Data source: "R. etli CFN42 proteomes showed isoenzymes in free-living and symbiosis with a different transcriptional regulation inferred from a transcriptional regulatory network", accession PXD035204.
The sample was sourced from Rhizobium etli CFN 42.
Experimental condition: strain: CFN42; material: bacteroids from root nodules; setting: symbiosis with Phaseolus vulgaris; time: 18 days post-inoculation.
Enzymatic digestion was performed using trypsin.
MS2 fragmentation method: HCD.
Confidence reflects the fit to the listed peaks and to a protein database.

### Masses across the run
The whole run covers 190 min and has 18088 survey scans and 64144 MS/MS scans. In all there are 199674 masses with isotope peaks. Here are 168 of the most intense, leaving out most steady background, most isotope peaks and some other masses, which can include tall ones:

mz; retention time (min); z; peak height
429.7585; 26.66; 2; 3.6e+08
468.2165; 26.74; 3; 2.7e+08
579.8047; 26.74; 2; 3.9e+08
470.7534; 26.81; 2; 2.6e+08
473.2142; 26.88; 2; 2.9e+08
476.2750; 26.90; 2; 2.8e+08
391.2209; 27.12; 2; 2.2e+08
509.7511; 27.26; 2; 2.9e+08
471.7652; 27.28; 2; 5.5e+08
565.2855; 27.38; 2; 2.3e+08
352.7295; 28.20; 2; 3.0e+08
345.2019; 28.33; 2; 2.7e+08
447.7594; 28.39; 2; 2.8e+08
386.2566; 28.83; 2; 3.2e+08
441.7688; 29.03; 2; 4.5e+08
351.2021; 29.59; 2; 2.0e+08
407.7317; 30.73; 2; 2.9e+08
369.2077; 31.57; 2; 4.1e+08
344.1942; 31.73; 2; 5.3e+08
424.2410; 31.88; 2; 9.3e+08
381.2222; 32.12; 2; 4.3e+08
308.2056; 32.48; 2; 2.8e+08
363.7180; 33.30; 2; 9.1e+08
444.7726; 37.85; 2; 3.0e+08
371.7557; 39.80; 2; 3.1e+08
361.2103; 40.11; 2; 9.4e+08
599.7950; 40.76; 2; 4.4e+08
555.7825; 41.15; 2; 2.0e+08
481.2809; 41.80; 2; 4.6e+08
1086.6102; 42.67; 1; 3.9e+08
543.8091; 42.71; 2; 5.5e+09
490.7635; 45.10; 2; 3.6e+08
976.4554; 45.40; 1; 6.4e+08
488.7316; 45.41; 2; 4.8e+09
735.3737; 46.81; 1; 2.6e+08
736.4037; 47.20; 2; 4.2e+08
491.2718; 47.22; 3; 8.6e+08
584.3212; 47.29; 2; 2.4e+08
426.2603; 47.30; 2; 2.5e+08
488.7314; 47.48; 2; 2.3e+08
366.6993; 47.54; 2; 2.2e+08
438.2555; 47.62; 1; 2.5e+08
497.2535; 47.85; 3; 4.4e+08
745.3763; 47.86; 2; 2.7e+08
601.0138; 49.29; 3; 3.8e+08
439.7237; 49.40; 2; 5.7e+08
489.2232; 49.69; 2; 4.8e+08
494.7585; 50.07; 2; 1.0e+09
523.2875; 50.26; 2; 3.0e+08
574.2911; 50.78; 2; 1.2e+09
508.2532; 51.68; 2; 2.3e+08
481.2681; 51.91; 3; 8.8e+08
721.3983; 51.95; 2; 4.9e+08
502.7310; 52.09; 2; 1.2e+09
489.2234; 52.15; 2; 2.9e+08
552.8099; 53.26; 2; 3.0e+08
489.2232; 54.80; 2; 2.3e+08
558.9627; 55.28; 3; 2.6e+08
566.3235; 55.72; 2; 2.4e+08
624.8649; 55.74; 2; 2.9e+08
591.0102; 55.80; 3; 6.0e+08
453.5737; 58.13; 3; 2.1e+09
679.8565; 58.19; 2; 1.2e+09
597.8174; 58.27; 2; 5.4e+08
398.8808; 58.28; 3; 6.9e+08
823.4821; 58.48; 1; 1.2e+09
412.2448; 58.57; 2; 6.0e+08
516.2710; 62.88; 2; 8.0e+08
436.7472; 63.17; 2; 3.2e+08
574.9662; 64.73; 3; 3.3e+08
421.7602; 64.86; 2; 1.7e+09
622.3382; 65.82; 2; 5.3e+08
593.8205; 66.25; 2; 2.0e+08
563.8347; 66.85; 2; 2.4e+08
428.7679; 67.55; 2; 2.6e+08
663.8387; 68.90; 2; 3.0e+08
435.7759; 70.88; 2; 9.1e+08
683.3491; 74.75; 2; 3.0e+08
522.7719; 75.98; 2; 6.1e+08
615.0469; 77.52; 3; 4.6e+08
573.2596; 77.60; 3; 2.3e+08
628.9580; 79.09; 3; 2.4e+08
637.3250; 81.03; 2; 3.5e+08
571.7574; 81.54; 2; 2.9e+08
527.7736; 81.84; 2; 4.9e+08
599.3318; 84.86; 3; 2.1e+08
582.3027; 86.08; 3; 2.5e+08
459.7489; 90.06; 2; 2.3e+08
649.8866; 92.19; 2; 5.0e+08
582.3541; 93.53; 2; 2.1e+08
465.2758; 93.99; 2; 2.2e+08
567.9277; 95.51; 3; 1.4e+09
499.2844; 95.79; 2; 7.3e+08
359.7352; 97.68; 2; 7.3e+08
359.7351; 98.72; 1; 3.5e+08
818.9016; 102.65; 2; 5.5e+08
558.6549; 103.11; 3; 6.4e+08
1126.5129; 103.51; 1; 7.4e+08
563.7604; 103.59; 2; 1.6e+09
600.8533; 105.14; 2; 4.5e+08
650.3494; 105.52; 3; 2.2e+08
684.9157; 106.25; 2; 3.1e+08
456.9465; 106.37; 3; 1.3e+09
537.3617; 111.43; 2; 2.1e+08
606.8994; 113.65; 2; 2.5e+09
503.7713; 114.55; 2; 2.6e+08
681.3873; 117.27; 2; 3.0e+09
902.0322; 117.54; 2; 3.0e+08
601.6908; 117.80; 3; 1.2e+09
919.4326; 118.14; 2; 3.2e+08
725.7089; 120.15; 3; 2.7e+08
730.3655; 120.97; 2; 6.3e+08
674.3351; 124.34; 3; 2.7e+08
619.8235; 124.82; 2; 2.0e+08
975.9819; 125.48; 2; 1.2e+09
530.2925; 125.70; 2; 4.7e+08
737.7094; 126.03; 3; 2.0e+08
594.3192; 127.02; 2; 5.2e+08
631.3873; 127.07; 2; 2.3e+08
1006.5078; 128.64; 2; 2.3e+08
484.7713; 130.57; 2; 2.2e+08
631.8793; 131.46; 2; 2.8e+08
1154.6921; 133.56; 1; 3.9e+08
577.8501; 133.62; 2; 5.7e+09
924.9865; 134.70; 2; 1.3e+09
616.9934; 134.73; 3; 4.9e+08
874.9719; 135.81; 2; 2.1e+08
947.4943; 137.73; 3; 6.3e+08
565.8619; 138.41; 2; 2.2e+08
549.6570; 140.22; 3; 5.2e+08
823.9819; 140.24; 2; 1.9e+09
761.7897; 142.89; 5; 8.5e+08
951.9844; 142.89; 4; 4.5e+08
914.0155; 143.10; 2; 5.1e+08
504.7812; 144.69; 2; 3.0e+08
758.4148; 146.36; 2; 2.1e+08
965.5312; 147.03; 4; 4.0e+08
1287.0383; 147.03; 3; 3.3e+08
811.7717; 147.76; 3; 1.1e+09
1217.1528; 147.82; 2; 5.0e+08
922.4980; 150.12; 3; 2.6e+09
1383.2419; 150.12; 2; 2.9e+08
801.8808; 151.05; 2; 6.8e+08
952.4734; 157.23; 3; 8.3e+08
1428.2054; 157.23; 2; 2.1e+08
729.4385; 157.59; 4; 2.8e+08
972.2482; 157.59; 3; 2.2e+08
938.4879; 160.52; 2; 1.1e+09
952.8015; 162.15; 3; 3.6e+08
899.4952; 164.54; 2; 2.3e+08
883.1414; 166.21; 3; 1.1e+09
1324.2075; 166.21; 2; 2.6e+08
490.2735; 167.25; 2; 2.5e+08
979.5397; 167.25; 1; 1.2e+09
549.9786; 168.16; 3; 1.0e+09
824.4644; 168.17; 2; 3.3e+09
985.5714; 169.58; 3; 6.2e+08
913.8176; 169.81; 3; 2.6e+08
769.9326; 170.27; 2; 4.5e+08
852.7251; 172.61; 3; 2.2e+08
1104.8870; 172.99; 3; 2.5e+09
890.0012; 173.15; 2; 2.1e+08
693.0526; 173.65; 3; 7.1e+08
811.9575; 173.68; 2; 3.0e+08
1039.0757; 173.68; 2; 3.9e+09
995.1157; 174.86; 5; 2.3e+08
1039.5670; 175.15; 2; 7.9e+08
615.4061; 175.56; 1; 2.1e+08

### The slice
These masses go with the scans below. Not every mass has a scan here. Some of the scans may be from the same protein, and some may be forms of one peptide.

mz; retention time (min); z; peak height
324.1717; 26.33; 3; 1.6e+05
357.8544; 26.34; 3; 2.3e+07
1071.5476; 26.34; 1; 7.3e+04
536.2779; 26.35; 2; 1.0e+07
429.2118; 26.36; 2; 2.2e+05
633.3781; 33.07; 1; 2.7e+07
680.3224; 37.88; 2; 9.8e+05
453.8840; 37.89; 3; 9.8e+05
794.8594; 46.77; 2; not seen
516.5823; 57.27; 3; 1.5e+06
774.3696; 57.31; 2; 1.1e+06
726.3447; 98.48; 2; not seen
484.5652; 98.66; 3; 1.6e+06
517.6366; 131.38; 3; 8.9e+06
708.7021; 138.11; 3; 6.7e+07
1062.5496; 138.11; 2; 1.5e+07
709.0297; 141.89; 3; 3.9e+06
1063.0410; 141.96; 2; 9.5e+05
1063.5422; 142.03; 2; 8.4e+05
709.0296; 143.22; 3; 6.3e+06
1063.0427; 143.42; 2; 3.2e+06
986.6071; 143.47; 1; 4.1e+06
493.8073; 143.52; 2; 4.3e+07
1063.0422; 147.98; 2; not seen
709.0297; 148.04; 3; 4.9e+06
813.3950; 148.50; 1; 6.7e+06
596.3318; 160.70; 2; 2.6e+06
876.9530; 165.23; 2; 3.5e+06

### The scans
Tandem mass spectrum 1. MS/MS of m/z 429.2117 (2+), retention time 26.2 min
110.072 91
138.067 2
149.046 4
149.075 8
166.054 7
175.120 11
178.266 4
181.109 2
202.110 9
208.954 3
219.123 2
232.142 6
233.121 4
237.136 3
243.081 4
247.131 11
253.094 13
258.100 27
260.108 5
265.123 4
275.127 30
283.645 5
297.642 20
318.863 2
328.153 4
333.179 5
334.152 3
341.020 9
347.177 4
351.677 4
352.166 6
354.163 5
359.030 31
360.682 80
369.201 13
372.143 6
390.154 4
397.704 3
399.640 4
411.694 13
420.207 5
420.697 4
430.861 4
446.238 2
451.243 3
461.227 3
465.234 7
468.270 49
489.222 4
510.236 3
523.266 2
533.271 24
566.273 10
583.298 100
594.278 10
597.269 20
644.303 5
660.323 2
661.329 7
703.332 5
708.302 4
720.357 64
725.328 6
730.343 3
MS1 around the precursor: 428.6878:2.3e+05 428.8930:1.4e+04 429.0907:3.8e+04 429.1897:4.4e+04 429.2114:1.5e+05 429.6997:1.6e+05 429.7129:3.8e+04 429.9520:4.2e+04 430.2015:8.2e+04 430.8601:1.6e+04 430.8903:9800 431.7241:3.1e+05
Peak labels: 175.12 y1, 232.14 y2, 369.20 y3, 468.27 y4, 583.30 y5, 720.36 y6, 360.68 y6++, 275.13 b2, 390.15 b3, 489.22 b4, 451.24 y4-NH3, 566.27 y5-NH3, 703.33 y6-NH3, 351.68 y6-H2O++, 352.17 y6-NH3++, 372.14 b3-H2O, 247.13 a2, 461.23 a4, 420.21 precursor-H2O++, 420.70 precursor-NH3++, 237.14 internal-VH, 253.09 internal-HD, 110.07 H immonium
Best hit: HHDVHGR, 99%

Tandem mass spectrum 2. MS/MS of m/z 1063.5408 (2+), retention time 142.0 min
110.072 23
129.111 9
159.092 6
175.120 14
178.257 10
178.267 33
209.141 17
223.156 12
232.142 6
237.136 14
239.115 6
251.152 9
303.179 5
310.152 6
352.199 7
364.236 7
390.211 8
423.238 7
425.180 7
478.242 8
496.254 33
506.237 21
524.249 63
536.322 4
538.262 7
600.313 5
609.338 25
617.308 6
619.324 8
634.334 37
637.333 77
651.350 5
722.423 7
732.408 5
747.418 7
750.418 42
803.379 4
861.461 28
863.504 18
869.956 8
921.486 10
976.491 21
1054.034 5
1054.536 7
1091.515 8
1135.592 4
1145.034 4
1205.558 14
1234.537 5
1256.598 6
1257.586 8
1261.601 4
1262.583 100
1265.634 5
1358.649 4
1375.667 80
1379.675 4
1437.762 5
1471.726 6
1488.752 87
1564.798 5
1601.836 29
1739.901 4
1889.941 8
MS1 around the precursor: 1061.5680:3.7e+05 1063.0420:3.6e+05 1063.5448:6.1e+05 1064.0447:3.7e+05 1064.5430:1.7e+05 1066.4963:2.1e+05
Peak labels: 175.12 y1, 232.14 y2, 303.18 y3, 390.21 y4, 634.33 y6, 747.42 y7, 861.46 y8, 976.49 y9, 1091.52 y10, 1205.56 y11, 1262.58 y12, 1375.67 y13, 1488.75 y14, 1601.84 y15, 869.96 y16++, 524.25 b5, 637.33 b6, 750.42 b7, 863.50 b8, 617.31 y6-NH3, 1358.65 y13-NH3, 1471.73 y14-NH3, 506.24 b5-H2O, 619.32 b6-H2O, 732.41 b7-H2O, 496.25 a5, 609.34 a6, 722.42 a7, 1054.03 precursor-H2O++, 1054.54 precursor-NH3++, 223.16 internal-HI-CO, 239.12 internal-TH, 251.15 internal-HI, 310.15 internal-ATH, 352.20 internal-THI, 364.24 internal-HII, 423.24 internal-ATHI, 425.18 internal-DATH, 110.07 H immonium
Best hit: VDATHIIIGNDN[Deamidated]NLPFSAGR isolated at M+1, 90%

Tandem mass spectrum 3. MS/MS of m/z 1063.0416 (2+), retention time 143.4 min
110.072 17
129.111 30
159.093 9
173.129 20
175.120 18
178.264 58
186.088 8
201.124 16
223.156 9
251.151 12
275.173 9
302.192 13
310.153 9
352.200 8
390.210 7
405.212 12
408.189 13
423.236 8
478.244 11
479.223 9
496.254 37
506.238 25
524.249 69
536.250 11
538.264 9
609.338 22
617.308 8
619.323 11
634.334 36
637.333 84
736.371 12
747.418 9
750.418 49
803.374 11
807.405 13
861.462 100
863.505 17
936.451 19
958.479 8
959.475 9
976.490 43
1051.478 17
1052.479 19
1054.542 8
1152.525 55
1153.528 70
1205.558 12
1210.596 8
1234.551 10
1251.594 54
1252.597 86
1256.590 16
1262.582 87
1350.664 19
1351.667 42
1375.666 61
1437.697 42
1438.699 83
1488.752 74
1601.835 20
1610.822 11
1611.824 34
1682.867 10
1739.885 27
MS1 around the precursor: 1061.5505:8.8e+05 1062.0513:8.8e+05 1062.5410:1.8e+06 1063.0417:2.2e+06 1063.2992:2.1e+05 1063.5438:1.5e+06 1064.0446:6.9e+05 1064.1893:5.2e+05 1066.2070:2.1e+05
Peak labels: 175.12 y1, 390.21 y4, 634.33 y6, 747.42 y7, 861.46 y8, 976.49 y9, 1205.56 y11, 1262.58 y12, 1375.67 y13, 1488.75 y14, 1601.84 y15, 524.25 b5, 637.33 b6, 750.42 b7, 863.51 b8, 617.31 y6-NH3, 958.48 y9-H2O, 736.37 y14-NH3++, 506.24 b5-H2O, 619.32 b6-H2O, 496.25 a5, 609.34 a6, 223.16 internal-HI-CO, 251.15 internal-HI, 310.15 internal-ATH, 352.20 internal-THI, 423.24 internal-ATHI, 110.07 H immonium, 959.48 y9-H2O M+1
Best hit: VDATHIIIGNDN[Deamidated]NLPFSAGR, 98%

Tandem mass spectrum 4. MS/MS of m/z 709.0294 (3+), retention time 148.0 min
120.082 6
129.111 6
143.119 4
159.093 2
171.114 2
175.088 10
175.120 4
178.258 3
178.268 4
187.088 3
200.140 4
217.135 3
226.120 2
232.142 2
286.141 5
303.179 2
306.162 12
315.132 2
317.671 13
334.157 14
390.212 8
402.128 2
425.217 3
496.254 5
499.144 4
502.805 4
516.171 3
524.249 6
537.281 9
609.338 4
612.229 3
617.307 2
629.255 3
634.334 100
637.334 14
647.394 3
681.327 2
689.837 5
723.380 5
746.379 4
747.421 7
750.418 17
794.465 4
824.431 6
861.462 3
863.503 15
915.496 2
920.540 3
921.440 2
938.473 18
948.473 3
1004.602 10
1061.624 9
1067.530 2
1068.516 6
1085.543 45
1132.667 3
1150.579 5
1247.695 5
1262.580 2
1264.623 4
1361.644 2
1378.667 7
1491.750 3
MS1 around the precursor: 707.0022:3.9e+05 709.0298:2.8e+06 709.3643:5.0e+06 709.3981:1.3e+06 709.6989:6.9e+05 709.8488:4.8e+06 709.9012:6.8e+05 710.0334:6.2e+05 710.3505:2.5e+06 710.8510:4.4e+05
Same neutral mass as scan 3, at another charge, but 5 min later. A modification may sit on another residue here, which would move the fragments between the two sites. Shared peaks include scan 3's b7, b8, y1, y4, y6, y7, y8 and y12.
Peak labels: 175.12 y1, 232.14 y2, 303.18 y3, 390.21 y4, 537.28 y5, 634.33 y6, 317.67 y6++, 747.42 y7, 861.46 y8, 1262.58 y12, 286.14 b3, 524.25 b5, 637.33 b6, 750.42 b7, 863.50 b8, 1150.58 b11, 1264.62 b12, 1378.67 b13, 689.84 b13++, 1491.75 b14, 746.38 b14++, 617.31 y6-NH3, 1361.64 b13-NH3, 681.33 b13-NH3++, 938.47 b18-H2O++, 496.25 a5, 609.34 a6, 143.12 internal-IG-CO, 171.11 internal-IG, 402.13 internal-GN[Deamidated]DN, 120.08 F immonium
Best hit: VDATHIIIGN[Deamidated]DNNLPFSAGR, 90%

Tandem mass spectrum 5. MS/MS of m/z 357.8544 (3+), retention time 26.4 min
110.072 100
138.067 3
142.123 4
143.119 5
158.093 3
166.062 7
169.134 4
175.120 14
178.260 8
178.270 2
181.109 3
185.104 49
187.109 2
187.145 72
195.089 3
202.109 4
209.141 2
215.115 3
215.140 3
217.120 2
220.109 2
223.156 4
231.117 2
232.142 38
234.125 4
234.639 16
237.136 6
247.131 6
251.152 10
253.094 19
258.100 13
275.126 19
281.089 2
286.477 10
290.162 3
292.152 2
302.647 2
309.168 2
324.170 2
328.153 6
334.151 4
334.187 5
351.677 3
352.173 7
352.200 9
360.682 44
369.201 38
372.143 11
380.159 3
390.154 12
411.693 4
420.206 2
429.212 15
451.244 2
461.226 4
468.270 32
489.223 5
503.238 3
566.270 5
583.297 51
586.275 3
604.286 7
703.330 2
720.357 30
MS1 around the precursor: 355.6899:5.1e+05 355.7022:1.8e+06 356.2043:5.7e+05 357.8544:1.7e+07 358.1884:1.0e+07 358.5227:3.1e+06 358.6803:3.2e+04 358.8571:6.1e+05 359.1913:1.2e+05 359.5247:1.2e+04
Relative to scan 1, this peptide measures about 214.13 Da heavier. The two peak together, so the shorter may have broken off the longer in the ion source. Shared peaks include scan 1's y1, y2, y3, y4, y5, y6 and y6++. Moved by the same mass: scan 1's b3 to 604.29 (b5 here).
Peak labels: 175.12 y1, 232.14 y2, 369.20 y3, 185.10 y3++, 468.27 y4, 234.64 y4++, 583.30 y5, 292.15 y5++, 720.36 y6, 360.68 y6++, 429.21 y7++, 286.48 y7+++, 324.17 y8+++, 215.14 b2, 352.20 b3, 604.29 b5, 302.65 b5++, 158.09 y1-NH3, 215.12 y2-NH3, 451.24 y4-NH3, 566.27 y5-NH3, 703.33 y6-NH3, 351.68 y6-H2O++, 420.21 y7-H2O++, 334.19 b3-H2O, 586.28 b5-H2O, 187.15 a2, 195.09 internal-HG, 209.14 internal-VH-CO, 223.16 internal-LH-CO, 237.14 internal-VH, 247.13 internal-HH-CO, 251.15 internal-LH, 253.09 internal-HD, 275.13 internal-HH, 390.15 internal-HHD, 489.22 internal-HHDV, 503.24 internal-LHHD, 110.07 H immonium
Best hit: TLHHDVHGR, 99%

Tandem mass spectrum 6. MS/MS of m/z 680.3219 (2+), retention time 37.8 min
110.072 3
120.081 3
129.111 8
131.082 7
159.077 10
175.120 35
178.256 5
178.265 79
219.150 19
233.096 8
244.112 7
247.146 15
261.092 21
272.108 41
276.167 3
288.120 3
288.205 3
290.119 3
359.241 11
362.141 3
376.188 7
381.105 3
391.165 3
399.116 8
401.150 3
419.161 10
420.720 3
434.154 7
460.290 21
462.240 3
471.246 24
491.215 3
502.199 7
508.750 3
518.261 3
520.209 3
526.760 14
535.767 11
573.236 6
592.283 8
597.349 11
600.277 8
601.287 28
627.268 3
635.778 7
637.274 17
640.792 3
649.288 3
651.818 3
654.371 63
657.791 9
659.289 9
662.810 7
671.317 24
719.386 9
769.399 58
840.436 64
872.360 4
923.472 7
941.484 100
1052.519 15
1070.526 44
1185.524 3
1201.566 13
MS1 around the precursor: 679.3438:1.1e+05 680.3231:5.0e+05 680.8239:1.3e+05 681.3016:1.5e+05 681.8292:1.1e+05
Peak labels: 175.12 y1, 288.21 y2, 359.24 y3, 460.29 y4, 597.35 y5, 654.37 y6, 769.40 y7, 840.44 y8, 420.72 y8++, 941.48 y9, 471.25 y9++, 1070.53 y10, 535.77 y10++, 1201.57 y11, 601.29 y11++, 651.82 y12++, 159.08 b2, 290.12 b3, 419.16 b4, 520.21 b5, 1185.52 b12, 923.47 y9-H2O, 462.24 y9-H2O++, 1052.52 y10-H2O, 526.76 y10-H2O++, 592.28 y11-H2O++, 272.11 b3-H2O, 401.15 b4-H2O, 502.20 b5-H2O, 573.24 b6-H2O, 131.08 a2, 391.17 a4, 671.32 precursor-H2O++, 233.10 internal-TM, 261.09 internal-ME, 288.12 internal-TAD, 362.14 internal-TME, 110.07 H immonium
Best hit: GTMETADGHTAIR, 99%

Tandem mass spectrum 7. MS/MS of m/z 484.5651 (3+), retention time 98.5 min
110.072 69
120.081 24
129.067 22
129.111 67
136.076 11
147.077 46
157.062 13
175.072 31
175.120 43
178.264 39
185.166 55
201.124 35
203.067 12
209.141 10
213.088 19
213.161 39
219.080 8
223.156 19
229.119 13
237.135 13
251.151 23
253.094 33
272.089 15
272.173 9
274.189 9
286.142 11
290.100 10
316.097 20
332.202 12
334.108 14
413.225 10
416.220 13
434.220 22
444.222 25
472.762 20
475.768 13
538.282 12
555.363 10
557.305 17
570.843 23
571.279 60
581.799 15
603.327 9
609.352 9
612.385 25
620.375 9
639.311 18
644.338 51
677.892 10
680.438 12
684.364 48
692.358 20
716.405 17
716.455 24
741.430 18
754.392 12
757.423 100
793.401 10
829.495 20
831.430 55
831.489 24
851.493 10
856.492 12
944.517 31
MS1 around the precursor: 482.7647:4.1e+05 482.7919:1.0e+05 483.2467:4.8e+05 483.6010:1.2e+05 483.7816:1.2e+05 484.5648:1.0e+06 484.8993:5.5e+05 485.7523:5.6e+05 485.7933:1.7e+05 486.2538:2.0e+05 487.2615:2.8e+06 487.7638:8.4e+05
Peak labels: 175.12 y1, 434.22 y3, 571.28 y4, 286.14 y4++, 684.36 y5, 831.43 y6, 416.22 y6++, 944.52 y7, 472.76 y7++, 538.28 y8++, 581.80 y9++, 639.31 y10++, 175.07 b2, 290.10 b3, 157.06 b2-H2O, 272.09 b3-H2O, 147.08 a2, 316.10 internal-DSM-H2O, 334.11 internal-DSM, 110.07 H immonium, 120.08 F immonium
Best hit: SSDSMLFLHQMR, 99%

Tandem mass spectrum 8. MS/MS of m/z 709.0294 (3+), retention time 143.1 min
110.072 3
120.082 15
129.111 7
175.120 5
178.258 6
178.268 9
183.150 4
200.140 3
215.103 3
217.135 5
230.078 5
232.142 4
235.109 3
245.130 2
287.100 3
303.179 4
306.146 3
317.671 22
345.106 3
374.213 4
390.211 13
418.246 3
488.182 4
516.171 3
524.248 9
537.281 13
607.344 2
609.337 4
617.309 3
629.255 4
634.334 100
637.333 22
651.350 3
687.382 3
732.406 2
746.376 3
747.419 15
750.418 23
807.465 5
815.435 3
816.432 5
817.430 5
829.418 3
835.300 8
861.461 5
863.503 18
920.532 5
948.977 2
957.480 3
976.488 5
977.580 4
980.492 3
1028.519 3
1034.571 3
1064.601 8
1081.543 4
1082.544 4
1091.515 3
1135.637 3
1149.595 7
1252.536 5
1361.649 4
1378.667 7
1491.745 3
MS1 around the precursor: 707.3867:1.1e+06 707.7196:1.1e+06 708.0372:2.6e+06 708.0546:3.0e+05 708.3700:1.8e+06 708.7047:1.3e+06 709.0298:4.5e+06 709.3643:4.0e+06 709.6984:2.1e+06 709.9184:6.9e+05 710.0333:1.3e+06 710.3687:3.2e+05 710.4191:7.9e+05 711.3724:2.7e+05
Same precursor as scan 4, but 5 min earlier. A modification may sit on another residue here, which would move the fragments between the two sites. The peaks in common include scan 4's y2, y3, y4, y5, y6, y6++, y7 and y8.
Peak labels: 175.12 y1, 232.14 y2, 303.18 y3, 390.21 y4, 537.28 y5, 634.33 y6, 317.67 y6++, 747.42 y7, 374.21 y7++, 861.46 y8, 976.49 y9, 1091.52 y10, 215.10 b2, 524.25 b5, 637.33 b6, 750.42 b7, 863.50 b8, 920.53 b9, 1034.57 b10, 1149.60 b11, 1378.67 b13, 1491.75 b14, 746.38 b14++, 617.31 y6-NH3, 732.41 b7-H2O, 1361.65 b13-NH3, 609.34 a6, 217.14 internal-PF-CO, 230.08 internal-ND, 235.11 internal-FS, 245.13 internal-PF, 287.10 internal-GND, 306.15 internal-FSA, 345.11 internal-NDN[Deamidated], 110.07 H immonium, 120.08 F immonium
Best hit: VDATHIIIGNDN[Deamidated]NLPFSAGR, 90%; alternatively VDATHIIIGNDNN[Deamidated]LPFSAGR, 10%
The site of the modification is ambiguous.

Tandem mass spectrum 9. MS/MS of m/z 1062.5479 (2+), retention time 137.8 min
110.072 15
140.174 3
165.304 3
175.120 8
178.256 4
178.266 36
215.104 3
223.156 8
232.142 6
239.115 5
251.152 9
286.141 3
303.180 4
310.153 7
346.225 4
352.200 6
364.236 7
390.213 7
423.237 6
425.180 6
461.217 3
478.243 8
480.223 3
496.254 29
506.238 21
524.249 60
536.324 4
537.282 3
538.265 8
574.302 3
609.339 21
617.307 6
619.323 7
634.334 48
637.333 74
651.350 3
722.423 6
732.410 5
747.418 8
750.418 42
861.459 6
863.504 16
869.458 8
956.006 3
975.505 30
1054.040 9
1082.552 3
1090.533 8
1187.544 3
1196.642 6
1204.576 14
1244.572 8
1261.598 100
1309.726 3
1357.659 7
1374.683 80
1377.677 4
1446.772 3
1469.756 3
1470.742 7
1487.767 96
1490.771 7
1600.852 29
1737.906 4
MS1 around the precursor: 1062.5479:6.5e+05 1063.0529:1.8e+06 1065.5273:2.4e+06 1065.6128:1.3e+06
Compared with scan 4, the neutral mass is about 0.99 Da lighter. Recurring here: that scan's y1, y2, y3, y4, y5, y6, y7 and y8. Shifted by that mass: scan 4's b13 to 1377.68, b14 to 1490.77, y12 to 1261.60.
Peak labels: 175.12 y1, 232.14 y2, 303.18 y3, 390.21 y4, 537.28 y5, 634.33 y6, 747.42 y7, 861.46 y8, 975.51 y9, 1090.53 y10, 1204.58 y11, 1261.60 y12, 1374.68 y13, 1487.77 y14, 1600.85 y15, 1737.91 y16, 869.46 y16++, 215.10 b2, 286.14 b3, 524.25 b5, 637.33 b6, 750.42 b7, 863.50 b8, 1377.68 b13, 1490.77 b14, 617.31 y6-NH3, 1187.54 y11-NH3, 1244.57 y12-NH3, 1357.66 y13-NH3, 1469.76 y14-H2O, 1470.74 y14-NH3, 506.24 b5-H2O, 619.32 b6-H2O, 732.41 b7-H2O, 496.25 a5, 609.34 a6, 722.42 a7, 1054.04 precursor-NH3++, 223.16 internal-HI-CO, 239.12 internal-TH, 251.15 internal-HI, 310.15 internal-ATH, 352.20 internal-THI, 364.24 internal-HII, 423.24 internal-ATHI, 425.18 internal-DATH, 110.07 H immonium
Best hit: VDATHIIIGNDNNLPFSAGR, 99%

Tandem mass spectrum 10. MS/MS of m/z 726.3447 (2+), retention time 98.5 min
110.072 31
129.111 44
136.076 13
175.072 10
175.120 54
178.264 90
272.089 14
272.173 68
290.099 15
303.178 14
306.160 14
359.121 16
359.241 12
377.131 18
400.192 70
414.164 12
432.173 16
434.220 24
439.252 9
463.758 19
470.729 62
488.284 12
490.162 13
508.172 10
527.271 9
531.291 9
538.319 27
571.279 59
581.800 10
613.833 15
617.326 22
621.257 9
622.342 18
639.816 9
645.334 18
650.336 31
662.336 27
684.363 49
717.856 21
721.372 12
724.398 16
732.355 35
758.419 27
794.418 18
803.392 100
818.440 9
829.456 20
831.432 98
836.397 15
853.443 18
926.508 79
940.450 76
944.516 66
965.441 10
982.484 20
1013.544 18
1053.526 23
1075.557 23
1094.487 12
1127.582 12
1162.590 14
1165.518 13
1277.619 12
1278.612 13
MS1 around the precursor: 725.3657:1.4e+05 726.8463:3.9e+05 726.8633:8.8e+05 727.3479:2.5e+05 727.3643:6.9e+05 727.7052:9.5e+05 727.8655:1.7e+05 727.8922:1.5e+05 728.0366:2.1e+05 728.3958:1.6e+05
The same neutral mass as scan 7, in a different charge state and at about the same time. The peaks in common include scan 7's b3, y1, y3, y4, y5, y6, y7 and y9++.
Peak labels: 175.12 y1, 306.16 y2, 434.22 y3, 571.28 y4, 684.36 y5, 831.43 y6, 944.52 y7, 1075.56 y8, 1162.59 y9, 581.80 y9++, 1277.62 y10, 175.07 b2, 290.10 b3, 377.13 b4, 508.17 b5, 621.26 b6, 272.09 b3-H2O, 359.12 b4-H2O, 490.16 b5-H2O, 110.07 H immonium, 1278.61 y10 M+1
Best hit: SSDSMLFLHQMR, 99%

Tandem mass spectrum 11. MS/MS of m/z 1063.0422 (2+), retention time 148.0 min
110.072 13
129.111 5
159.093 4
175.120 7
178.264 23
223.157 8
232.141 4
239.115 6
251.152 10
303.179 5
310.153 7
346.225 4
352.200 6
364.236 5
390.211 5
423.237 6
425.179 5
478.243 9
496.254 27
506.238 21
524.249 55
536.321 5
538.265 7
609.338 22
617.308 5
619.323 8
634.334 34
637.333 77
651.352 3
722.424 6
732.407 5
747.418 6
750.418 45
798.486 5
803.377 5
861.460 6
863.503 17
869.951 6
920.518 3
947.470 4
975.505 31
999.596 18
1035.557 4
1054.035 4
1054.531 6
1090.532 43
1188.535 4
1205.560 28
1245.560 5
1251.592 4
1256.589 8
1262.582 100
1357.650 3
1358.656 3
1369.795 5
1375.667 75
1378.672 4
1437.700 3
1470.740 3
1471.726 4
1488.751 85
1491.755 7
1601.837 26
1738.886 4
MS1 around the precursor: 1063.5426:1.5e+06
Same precursor as scan 3, but 5 min later. A modification may sit on another residue here, which would move the fragments between the two sites. Recurring here: that scan's y6, y7, y8, y11, y12, y13, y14 and y15.
Peak labels: 175.12 y1, 232.14 y2, 303.18 y3, 390.21 y4, 634.33 y6, 747.42 y7, 861.46 y8, 975.51 y9, 1090.53 y10, 1205.56 y11, 1262.58 y12, 1375.67 y13, 1488.75 y14, 1601.84 y15, 1738.89 y16, 869.95 y16++, 524.25 b5, 637.33 b6, 750.42 b7, 863.50 b8, 920.52 b9, 1035.56 b10, 1378.67 b13, 1491.76 b14, 947.47 b18++, 617.31 y6-NH3, 1188.54 y11-NH3, 1245.56 y12-NH3, 1357.65 y13-H2O, 1470.74 y14-H2O, 1471.73 y14-NH3, 506.24 b5-H2O, 619.32 b6-H2O, 732.41 b7-H2O, 496.25 a5, 609.34 a6, 722.42 a7, 1054.04 precursor-H2O++, 1054.53 precursor-NH3++, 223.16 internal-HI-CO, 239.12 internal-TH, 251.15 internal-HI, 310.15 internal-ATH, 352.20 internal-THI, 364.24 internal-HII, 423.24 internal-ATHI, 425.18 internal-DATH, 110.07 H immonium, 1358.66 y13-H2O M+1
Best hit: VDATHIIIGN[Deamidated]DNNLPFSAGR, 99%

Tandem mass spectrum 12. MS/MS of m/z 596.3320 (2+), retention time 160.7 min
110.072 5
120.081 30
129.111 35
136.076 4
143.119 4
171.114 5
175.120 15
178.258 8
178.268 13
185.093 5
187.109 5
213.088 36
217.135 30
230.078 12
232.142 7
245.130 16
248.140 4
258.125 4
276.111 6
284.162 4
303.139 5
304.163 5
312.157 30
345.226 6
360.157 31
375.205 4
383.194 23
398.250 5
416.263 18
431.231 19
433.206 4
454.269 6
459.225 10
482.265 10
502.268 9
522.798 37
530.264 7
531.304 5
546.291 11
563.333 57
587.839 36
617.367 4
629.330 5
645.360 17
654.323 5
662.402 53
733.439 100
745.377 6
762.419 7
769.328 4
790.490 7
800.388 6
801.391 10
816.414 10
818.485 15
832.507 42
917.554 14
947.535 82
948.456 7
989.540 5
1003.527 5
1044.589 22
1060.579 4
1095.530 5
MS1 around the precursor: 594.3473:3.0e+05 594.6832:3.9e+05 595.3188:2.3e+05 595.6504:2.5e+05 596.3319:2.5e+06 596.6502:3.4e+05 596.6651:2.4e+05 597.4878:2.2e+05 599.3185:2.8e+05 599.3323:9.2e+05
Peak labels: 175.12 y1, 232.14 y2, 345.23 y3, 416.26 y4, 563.33 y5, 662.40 y6, 733.44 y7, 832.51 y8, 947.54 y9, 1044.59 y10, 522.80 y10++, 245.13 b2, 360.16 b3, 459.23 b4, 530.26 b5, 629.33 b6, 217.14 a2, 431.23 a4, 502.27 a5, 143.12 internal-VA-CO, 171.11 internal-VA, 185.09 internal-PD-CO, 213.09 internal-PD, 312.16 internal-PDV, 383.19 internal-PDVA, 482.27 internal-PDVAV, 120.08 F immonium
Best hit: FPDVAVFALGR, 99%

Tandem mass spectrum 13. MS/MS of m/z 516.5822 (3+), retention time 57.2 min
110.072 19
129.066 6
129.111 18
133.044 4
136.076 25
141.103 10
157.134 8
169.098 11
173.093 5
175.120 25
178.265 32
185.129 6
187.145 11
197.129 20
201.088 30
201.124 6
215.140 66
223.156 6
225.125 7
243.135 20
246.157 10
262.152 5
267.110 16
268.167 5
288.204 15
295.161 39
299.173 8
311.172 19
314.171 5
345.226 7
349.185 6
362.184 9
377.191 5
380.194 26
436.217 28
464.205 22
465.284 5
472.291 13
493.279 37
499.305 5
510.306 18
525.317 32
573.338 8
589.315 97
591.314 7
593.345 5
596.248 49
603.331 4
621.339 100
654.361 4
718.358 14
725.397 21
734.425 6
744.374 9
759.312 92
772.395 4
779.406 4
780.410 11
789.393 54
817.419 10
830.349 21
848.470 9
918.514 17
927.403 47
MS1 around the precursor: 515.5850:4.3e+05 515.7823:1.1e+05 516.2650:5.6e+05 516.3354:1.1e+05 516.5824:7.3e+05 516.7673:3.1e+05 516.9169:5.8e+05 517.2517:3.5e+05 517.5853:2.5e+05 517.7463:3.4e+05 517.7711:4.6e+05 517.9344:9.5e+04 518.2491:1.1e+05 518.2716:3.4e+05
Peak labels: 175.12 y1, 262.15 y2, 349.19 y3, 436.22 y4, 596.25 y5, 759.31 y6, 830.35 y7, 927.40 y8, 464.21 y8++, 267.11 b2, 380.19 b3, 493.28 b4, 621.34 b5, 311.17 b5++, 362.18 b3-H2O, 603.33 b5-H2O, 772.40 b7-NH3, 465.28 a4, 593.35 a5, 141.10 internal-PA-CO, 169.10 internal-PA, 110.07 H immonium, 133.04 C(cam) immonium, 136.08 Y immonium
Best hit: HELLQPAYC[Carbamidomethyl]SSSR, 99%
Probably co-isolated: EIAEPM[Oxidation]GIR, charge 2, m/z 516.26; its peaks: 243.14 b2, 288.20 y2, 314.17 b3, 345.23 y3, 589.32 y5, 718.36 y6, 789.39 y7

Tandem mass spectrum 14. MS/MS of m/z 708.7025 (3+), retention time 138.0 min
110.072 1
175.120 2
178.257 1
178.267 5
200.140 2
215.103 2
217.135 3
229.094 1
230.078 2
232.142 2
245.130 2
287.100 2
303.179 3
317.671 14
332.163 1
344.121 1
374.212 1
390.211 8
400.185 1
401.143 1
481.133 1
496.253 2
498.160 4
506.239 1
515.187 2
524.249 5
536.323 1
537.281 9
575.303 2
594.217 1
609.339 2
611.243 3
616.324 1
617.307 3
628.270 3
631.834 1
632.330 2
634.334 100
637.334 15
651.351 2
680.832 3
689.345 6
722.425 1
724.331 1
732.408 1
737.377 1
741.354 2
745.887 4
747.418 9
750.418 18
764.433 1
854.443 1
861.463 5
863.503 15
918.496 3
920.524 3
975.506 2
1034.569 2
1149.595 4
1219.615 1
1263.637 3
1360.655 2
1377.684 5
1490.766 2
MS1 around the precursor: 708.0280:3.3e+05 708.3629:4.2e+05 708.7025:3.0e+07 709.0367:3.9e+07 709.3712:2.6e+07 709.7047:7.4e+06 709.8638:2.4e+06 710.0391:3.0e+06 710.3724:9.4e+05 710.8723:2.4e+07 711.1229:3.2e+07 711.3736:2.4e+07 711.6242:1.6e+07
The same neutral mass as scan 9, at another charge and at about the same time. The peaks in common include scan 9's y2, y3, y4, y5, y6, y7, y8 and y9.
Peak labels: 175.12 y1, 232.14 y2, 303.18 y3, 390.21 y4, 537.28 y5, 634.33 y6, 317.67 y6++, 747.42 y7, 374.21 y7++, 861.46 y8, 975.51 y9, 215.10 b2, 524.25 b5, 637.33 b6, 750.42 b7, 863.50 b8, 920.52 b9, 1034.57 b10, 1149.60 b11, 575.30 b11++, 1263.64 b12, 632.33 b12++, 1377.68 b13, 689.35 b13++, 1490.77 b14, 745.89 b14++, 616.32 y6-H2O, 617.31 y6-NH3, 506.24 b5-H2O, 732.41 b7-H2O, 1360.66 b13-NH3, 680.83 b13-NH3++, 737.38 b14-NH3++, 496.25 a5, 609.34 a6, 722.43 a7, 217.14 internal-PF-CO, 229.09 internal-NN, 230.08 internal-ND, 245.13 internal-PF, 287.10 internal-GND, 332.16 internal-PFS, 344.12 internal-NDN, 400.19 internal-IGND, 401.14 internal-GNDN, 110.07 H immonium
Best hit: VDATHIIIGNDNNLPFSAGR, 99%

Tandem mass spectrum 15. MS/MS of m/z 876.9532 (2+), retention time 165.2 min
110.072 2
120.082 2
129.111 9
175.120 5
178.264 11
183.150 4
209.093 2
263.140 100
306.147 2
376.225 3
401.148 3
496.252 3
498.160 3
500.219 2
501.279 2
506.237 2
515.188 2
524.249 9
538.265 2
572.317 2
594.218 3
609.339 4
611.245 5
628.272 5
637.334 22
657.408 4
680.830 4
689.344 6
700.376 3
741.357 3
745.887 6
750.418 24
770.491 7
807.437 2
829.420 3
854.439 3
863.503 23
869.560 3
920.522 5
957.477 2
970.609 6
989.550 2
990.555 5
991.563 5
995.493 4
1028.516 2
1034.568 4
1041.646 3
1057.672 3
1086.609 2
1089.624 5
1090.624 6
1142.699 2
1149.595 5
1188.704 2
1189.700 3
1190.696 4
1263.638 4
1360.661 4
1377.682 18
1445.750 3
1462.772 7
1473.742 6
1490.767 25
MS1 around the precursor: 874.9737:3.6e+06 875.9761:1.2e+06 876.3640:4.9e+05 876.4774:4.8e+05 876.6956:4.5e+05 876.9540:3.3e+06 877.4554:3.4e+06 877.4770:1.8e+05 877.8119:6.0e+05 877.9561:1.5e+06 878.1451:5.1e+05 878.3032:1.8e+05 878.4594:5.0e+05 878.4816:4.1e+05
Relative to scan 9, this peptide measures about 371.19 Da lighter. Recurring here: that scan's b5, b6, b7, b8, b13 and b14. Moved by the same mass: that scan's y6 to 263.14 (y2 here), y7 to 376.23 (y3 here).
Peak labels: 263.14 y2, 376.23 y3, 524.25 b5, 637.33 b6, 750.42 b7, 863.50 b8, 920.52 b9, 1034.57 b10, 1149.60 b11, 1263.64 b12, 1377.68 b13, 689.34 b13++, 1490.77 b14, 745.89 b14++, 506.24 b5-H2O, 1360.66 b13-NH3, 680.83 b13-NH3++, 1473.74 b14-NH3, 496.25 a5, 609.34 a6, 1462.77 a14, 110.07 H immonium, 120.08 F immonium
Best hit: VDATHIIIGNDNNLPF, 99%

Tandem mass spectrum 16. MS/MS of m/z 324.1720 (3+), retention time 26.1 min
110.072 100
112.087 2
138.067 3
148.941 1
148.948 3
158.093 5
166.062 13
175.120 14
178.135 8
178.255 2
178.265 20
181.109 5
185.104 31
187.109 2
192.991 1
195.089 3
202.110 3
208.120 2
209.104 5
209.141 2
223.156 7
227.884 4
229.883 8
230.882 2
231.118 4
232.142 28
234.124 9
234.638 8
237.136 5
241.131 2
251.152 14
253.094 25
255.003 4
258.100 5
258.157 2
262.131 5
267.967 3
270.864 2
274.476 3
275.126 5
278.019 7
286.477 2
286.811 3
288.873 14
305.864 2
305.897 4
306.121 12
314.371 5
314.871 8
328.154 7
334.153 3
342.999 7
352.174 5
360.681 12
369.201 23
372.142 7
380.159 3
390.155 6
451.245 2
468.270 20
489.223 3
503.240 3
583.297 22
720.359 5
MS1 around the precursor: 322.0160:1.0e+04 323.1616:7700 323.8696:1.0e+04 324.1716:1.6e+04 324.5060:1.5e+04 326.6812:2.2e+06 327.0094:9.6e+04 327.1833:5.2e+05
Compared with scan 5, this peptide measures about 101.05 Da lighter. The two peak together, so the shorter may have broken off the longer in the ion source. Shared peaks include scan 5's y3, y3++, y4, y4++, y5, y6, y6++ and y7+++. Shifted by that mass: that scan's b3 to 251.15 (b2 here), b5 to 503.24 (b4 here).
Peak labels: 175.12 y1, 232.14 y2, 369.20 y3, 185.10 y3++, 468.27 y4, 234.64 y4++, 583.30 y5, 720.36 y6, 360.68 y6++, 286.48 y7+++, 251.15 b2, 503.24 b4, 158.09 y1-NH3, 352.17 y3-NH3, 451.25 y4-NH3, 223.16 a2, 195.09 internal-HG, 209.14 internal-VH-CO, 237.14 internal-VH, 253.09 internal-HD, 275.13 internal-HH, 390.16 internal-HHD, 489.22 internal-HHDV, 110.07 H immonium, 112.09 R-NH3 immonium
Best hit: LHHDVHGR, 99%

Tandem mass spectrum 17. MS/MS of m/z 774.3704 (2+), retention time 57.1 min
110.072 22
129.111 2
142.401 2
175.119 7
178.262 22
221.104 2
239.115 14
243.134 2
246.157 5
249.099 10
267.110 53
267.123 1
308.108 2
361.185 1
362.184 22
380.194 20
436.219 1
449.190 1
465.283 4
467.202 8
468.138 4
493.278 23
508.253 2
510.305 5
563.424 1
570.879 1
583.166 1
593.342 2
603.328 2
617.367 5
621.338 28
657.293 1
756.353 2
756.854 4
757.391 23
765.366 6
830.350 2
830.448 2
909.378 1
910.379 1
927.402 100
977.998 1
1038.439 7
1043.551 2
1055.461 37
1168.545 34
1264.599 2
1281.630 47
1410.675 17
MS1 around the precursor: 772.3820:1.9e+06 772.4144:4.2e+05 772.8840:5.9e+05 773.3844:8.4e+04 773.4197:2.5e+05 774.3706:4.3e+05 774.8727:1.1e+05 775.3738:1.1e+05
The same neutral mass as scan 13, in a different charge state and at about the same time. Shared peaks include scan 13's b2, b3, b4, b5, y1, y4, y7 and y8.
Peak labels: 175.12 y1, 436.22 y4, 830.35 y7, 927.40 y8, 1055.46 y9, 1168.55 y10, 1281.63 y11, 1410.68 y12, 267.11 b2, 380.19 b3, 493.28 b4, 621.34 b5, 910.38 y8-NH3, 1038.44 y9-NH3, 1264.60 y11-NH3, 249.10 b2-H2O, 362.18 b3-H2O, 603.33 b5-H2O, 239.12 a2, 465.28 a4, 593.34 a5, 765.37 precursor-H2O++, 243.13 internal-EL, 110.07 H immonium
Best hit: HELLQPAYC[Carbamidomethyl]SSSR, 95%

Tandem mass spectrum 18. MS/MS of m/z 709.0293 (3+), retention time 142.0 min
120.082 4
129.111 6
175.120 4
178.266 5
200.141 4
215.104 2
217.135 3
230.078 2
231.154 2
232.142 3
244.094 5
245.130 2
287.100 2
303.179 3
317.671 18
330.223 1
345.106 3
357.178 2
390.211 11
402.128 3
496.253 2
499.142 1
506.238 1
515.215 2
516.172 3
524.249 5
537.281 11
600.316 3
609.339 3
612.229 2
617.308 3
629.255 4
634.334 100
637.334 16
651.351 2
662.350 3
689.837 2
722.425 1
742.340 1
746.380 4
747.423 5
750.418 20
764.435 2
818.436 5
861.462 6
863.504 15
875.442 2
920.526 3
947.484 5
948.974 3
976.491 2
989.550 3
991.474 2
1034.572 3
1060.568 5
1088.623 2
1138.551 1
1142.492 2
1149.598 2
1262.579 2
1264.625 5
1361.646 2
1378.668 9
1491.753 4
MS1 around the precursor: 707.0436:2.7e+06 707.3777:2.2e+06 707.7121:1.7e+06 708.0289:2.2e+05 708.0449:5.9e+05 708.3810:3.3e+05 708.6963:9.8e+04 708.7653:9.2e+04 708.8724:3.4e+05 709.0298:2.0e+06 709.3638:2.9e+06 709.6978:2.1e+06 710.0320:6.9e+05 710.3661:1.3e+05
Same precursor as scan 4, but 6 min earlier. A modification may sit on another residue here, which would move the fragments between the two sites. The peaks in common include scan 4's y3, y4, y5, y6, y6++, y7, y8 and y12.
Peak labels: 175.12 y1, 232.14 y2, 303.18 y3, 390.21 y4, 537.28 y5, 634.33 y6, 317.67 y6++, 747.42 y7, 861.46 y8, 976.49 y9, 1262.58 y12, 215.10 b2, 524.25 b5, 637.33 b6, 750.42 b7, 863.50 b8, 920.53 b9, 1034.57 b10, 1149.60 b11, 1264.63 b12, 1378.67 b13, 689.84 b13++, 1491.75 b14, 746.38 b14++, 947.48 b18++, 617.31 y6-NH3, 506.24 b5-H2O, 1361.65 b13-NH3, 496.25 a5, 609.34 a6, 722.43 a7, 217.14 internal-PF-CO, 230.08 internal-ND, 245.13 internal-PF, 287.10 internal-GND, 345.11 internal-NDN[Deamidated], 402.13 internal-GNDN[Deamidated], 120.08 F immonium
Best hit: VDATHIIIGNDN[Deamidated]NLPFSAGR, 98%

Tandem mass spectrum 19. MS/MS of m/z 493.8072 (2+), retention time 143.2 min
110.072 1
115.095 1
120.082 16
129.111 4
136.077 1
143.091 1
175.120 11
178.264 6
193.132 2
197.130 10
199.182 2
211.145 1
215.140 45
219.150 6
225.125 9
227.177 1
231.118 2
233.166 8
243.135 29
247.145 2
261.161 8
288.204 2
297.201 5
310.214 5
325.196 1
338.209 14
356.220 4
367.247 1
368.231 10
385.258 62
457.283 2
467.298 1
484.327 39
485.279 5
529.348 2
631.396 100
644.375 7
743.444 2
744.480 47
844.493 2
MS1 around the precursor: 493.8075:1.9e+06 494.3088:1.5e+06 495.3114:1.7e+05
Peak labels: 175.12 y1, 288.20 y2, 385.26 y3, 484.33 y4, 631.40 y5, 744.48 y6, 243.14 b2, 356.22 b3, 367.25 y3-H2O, 368.23 y3-NH3, 467.30 y4-NH3, 225.13 b2-H2O, 338.21 b3-H2O, 485.28 b4-H2O, 215.14 a2, 197.13 internal-VP, 199.18 internal-LI-CO, 211.15 internal-PL, 219.15 internal-FV-CO, 227.18 internal-LI, 233.17 internal-IF-CO, 247.15 internal-FV, 261.16 internal-IF, 310.21 internal-VPL, 457.28 internal-IFVP, 120.08 F immonium
Best hit: ELIFVPLR, 99%

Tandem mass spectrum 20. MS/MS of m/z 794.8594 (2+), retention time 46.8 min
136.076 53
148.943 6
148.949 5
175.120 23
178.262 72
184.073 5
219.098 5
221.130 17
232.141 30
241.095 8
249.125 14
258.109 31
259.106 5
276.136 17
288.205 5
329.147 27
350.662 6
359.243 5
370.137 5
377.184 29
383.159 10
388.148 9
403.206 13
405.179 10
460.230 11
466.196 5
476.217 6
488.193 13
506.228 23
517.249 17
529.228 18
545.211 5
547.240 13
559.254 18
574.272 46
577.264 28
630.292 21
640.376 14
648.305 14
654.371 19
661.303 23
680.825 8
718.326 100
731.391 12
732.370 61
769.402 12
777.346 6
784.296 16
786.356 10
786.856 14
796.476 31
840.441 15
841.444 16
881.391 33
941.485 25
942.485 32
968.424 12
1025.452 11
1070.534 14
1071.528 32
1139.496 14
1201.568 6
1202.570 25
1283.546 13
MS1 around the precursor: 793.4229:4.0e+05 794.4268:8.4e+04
Compared with scan 6, this peptide measures about 229.08 Da heavier. The peaks in common include that scan's y2, y3, y6, y7, y8, y9, y10 and y11. Moved by the same mass: scan 6's b2 to 388.15 (b4 here).
Peak labels: 175.12 y1, 288.21 y2, 359.24 y3, 654.37 y6, 769.40 y7, 840.44 y8, 941.49 y9, 1070.53 y10, 1201.57 y11, 388.15 b4, 370.14 b4-H2O, 259.11 a3, 786.36 precursor-NH3++, 786.86 precursor-NH3++ M+1, 841.44 y8 M+1
Best hit: DNGTMETADGHTAIR, 90%

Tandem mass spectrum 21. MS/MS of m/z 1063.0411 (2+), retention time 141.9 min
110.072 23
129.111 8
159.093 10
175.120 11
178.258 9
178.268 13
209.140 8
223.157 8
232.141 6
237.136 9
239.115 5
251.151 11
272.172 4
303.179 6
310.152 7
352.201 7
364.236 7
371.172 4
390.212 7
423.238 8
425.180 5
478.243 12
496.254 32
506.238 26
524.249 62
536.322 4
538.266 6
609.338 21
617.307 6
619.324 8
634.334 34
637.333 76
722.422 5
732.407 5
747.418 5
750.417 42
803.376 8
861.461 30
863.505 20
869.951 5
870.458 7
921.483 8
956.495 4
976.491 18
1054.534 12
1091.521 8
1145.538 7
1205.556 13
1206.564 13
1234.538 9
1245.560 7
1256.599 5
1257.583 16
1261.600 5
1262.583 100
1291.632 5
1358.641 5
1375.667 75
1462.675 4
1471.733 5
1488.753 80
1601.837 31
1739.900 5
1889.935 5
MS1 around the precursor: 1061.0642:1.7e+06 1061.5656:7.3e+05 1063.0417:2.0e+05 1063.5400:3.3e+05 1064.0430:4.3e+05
Same precursor as scan 3. Recurring here: scan 3's y7, y8, y9, y11, y12, y13, y14 and y15.
Peak labels: 175.12 y1, 232.14 y2, 303.18 y3, 390.21 y4, 634.33 y6, 747.42 y7, 861.46 y8, 976.49 y9, 1091.52 y10, 1205.56 y11, 1262.58 y12, 1375.67 y13, 1488.75 y14, 1601.84 y15, 869.95 y16++, 524.25 b5, 637.33 b6, 750.42 b7, 863.51 b8, 617.31 y6-NH3, 1245.56 y12-NH3, 1358.64 y13-NH3, 1471.73 y14-NH3, 506.24 b5-H2O, 619.32 b6-H2O, 732.41 b7-H2O, 496.25 a5, 609.34 a6, 722.42 a7, 1054.53 precursor-NH3++, 223.16 internal-HI-CO, 239.12 internal-TH, 251.15 internal-HI, 310.15 internal-ATH, 352.20 internal-THI, 364.24 internal-HII, 423.24 internal-ATHI, 425.18 internal-DATH, 110.07 H immonium, 870.46 y16++ M+1, 1206.56 y11 M+1
Best hit: VDATHIIIGNDN[Deamidated]NLPFSAGR, 98%

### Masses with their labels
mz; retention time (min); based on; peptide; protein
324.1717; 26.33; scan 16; LHHDVHGR; rpsE
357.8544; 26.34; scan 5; TLHHDVHGR; rpsE
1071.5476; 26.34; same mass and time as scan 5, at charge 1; TLHHDVHGR; rpsE
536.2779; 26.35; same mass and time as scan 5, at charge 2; TLHHDVHGR; rpsE
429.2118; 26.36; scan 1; HHDVHGR; rpsE
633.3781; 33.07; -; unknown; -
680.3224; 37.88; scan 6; GTMETADGHTAIR; Hypothetical conserved protein (Q2KA40)
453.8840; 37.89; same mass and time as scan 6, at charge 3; GTMETADGHTAIR; Hypothetical conserved protein (Q2KA40)
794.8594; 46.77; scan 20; DNGTMETADGHTAIR; Hypothetical conserved protein (Q2KA40)
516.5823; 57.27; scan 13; HELLQPAYC[Carbamidomethyl]SSSR; Uncharacterized protein (Q2K714)
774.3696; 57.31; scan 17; HELLQPAYC[Carbamidomethyl]SSSR; Uncharacterized protein (Q2K714)
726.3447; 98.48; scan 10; SSDSMLFLHQMR; Hypothetical conserved protein (Q2KA40)
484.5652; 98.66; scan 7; SSDSMLFLHQMR; Hypothetical conserved protein (Q2KA40)
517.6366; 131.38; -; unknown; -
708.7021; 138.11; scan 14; VDATHIIIGNDNNLPFSAGR; Hypothetical conserved protein (Q2KA40)
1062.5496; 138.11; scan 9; VDATHIIIGNDNNLPFSAGR; Hypothetical conserved protein (Q2KA40)
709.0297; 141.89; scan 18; VDATHIIIGNDN[Deamidated]NLPFSAGR; Hypothetical conserved protein (Q2KA40)
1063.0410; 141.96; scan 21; VDATHIIIGNDN[Deamidated]NLPFSAGR; Hypothetical conserved protein (Q2KA40)
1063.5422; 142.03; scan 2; VDATHIIIGNDN[Deamidated]NLPFSAGR isolated at M+1; Hypothetical conserved protein (Q2KA40)
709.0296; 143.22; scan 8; VDATHIIIGNDN[Deamidated]NLPFSAGR (site uncertain); Hypothetical conserved protein (Q2KA40)
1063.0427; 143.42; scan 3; VDATHIIIGNDN[Deamidated]NLPFSAGR; Hypothetical conserved protein (Q2KA40)
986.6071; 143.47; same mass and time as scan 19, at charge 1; ELIFVPLR; rpsE
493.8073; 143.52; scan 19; ELIFVPLR; rpsE
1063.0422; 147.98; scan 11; VDATHIIIGN[Deamidated]DNNLPFSAGR; Hypothetical conserved protein (Q2KA40)
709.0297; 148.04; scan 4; VDATHIIIGN[Deamidated]DNNLPFSAGR; Hypothetical conserved protein (Q2KA40)
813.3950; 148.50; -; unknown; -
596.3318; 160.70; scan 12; FPDVAVFALGR; Uncharacterized protein (Q2K714)
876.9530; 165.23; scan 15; VDATHIIIGNDNNLPF; Hypothetical conserved protein (Q2KA40)

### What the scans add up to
- Scans 1, 5, 16 and 19: 4 peptides of Small ribosomal subunit protein uS5 (rpsE, Q2K9J9). These scans cover residues 81-88 and 92-100 of its 189 residues.
- Scans 2, 3, 4, 6, 7, 8, 9, 10, 11, 14, 15, 18, 20 and 21: 5 peptides of Hypothetical conserved protein (RHE_CH01493, Q2KA40). These scans cover residues 120-131, 269-283 and 411-430 of its 452 residues.
- Scans 12, 13 and 17: 2 peptides of Uncharacterized protein (RHE_CH02600, Q2K714). These scans cover residues 60-83 of its 126 residues.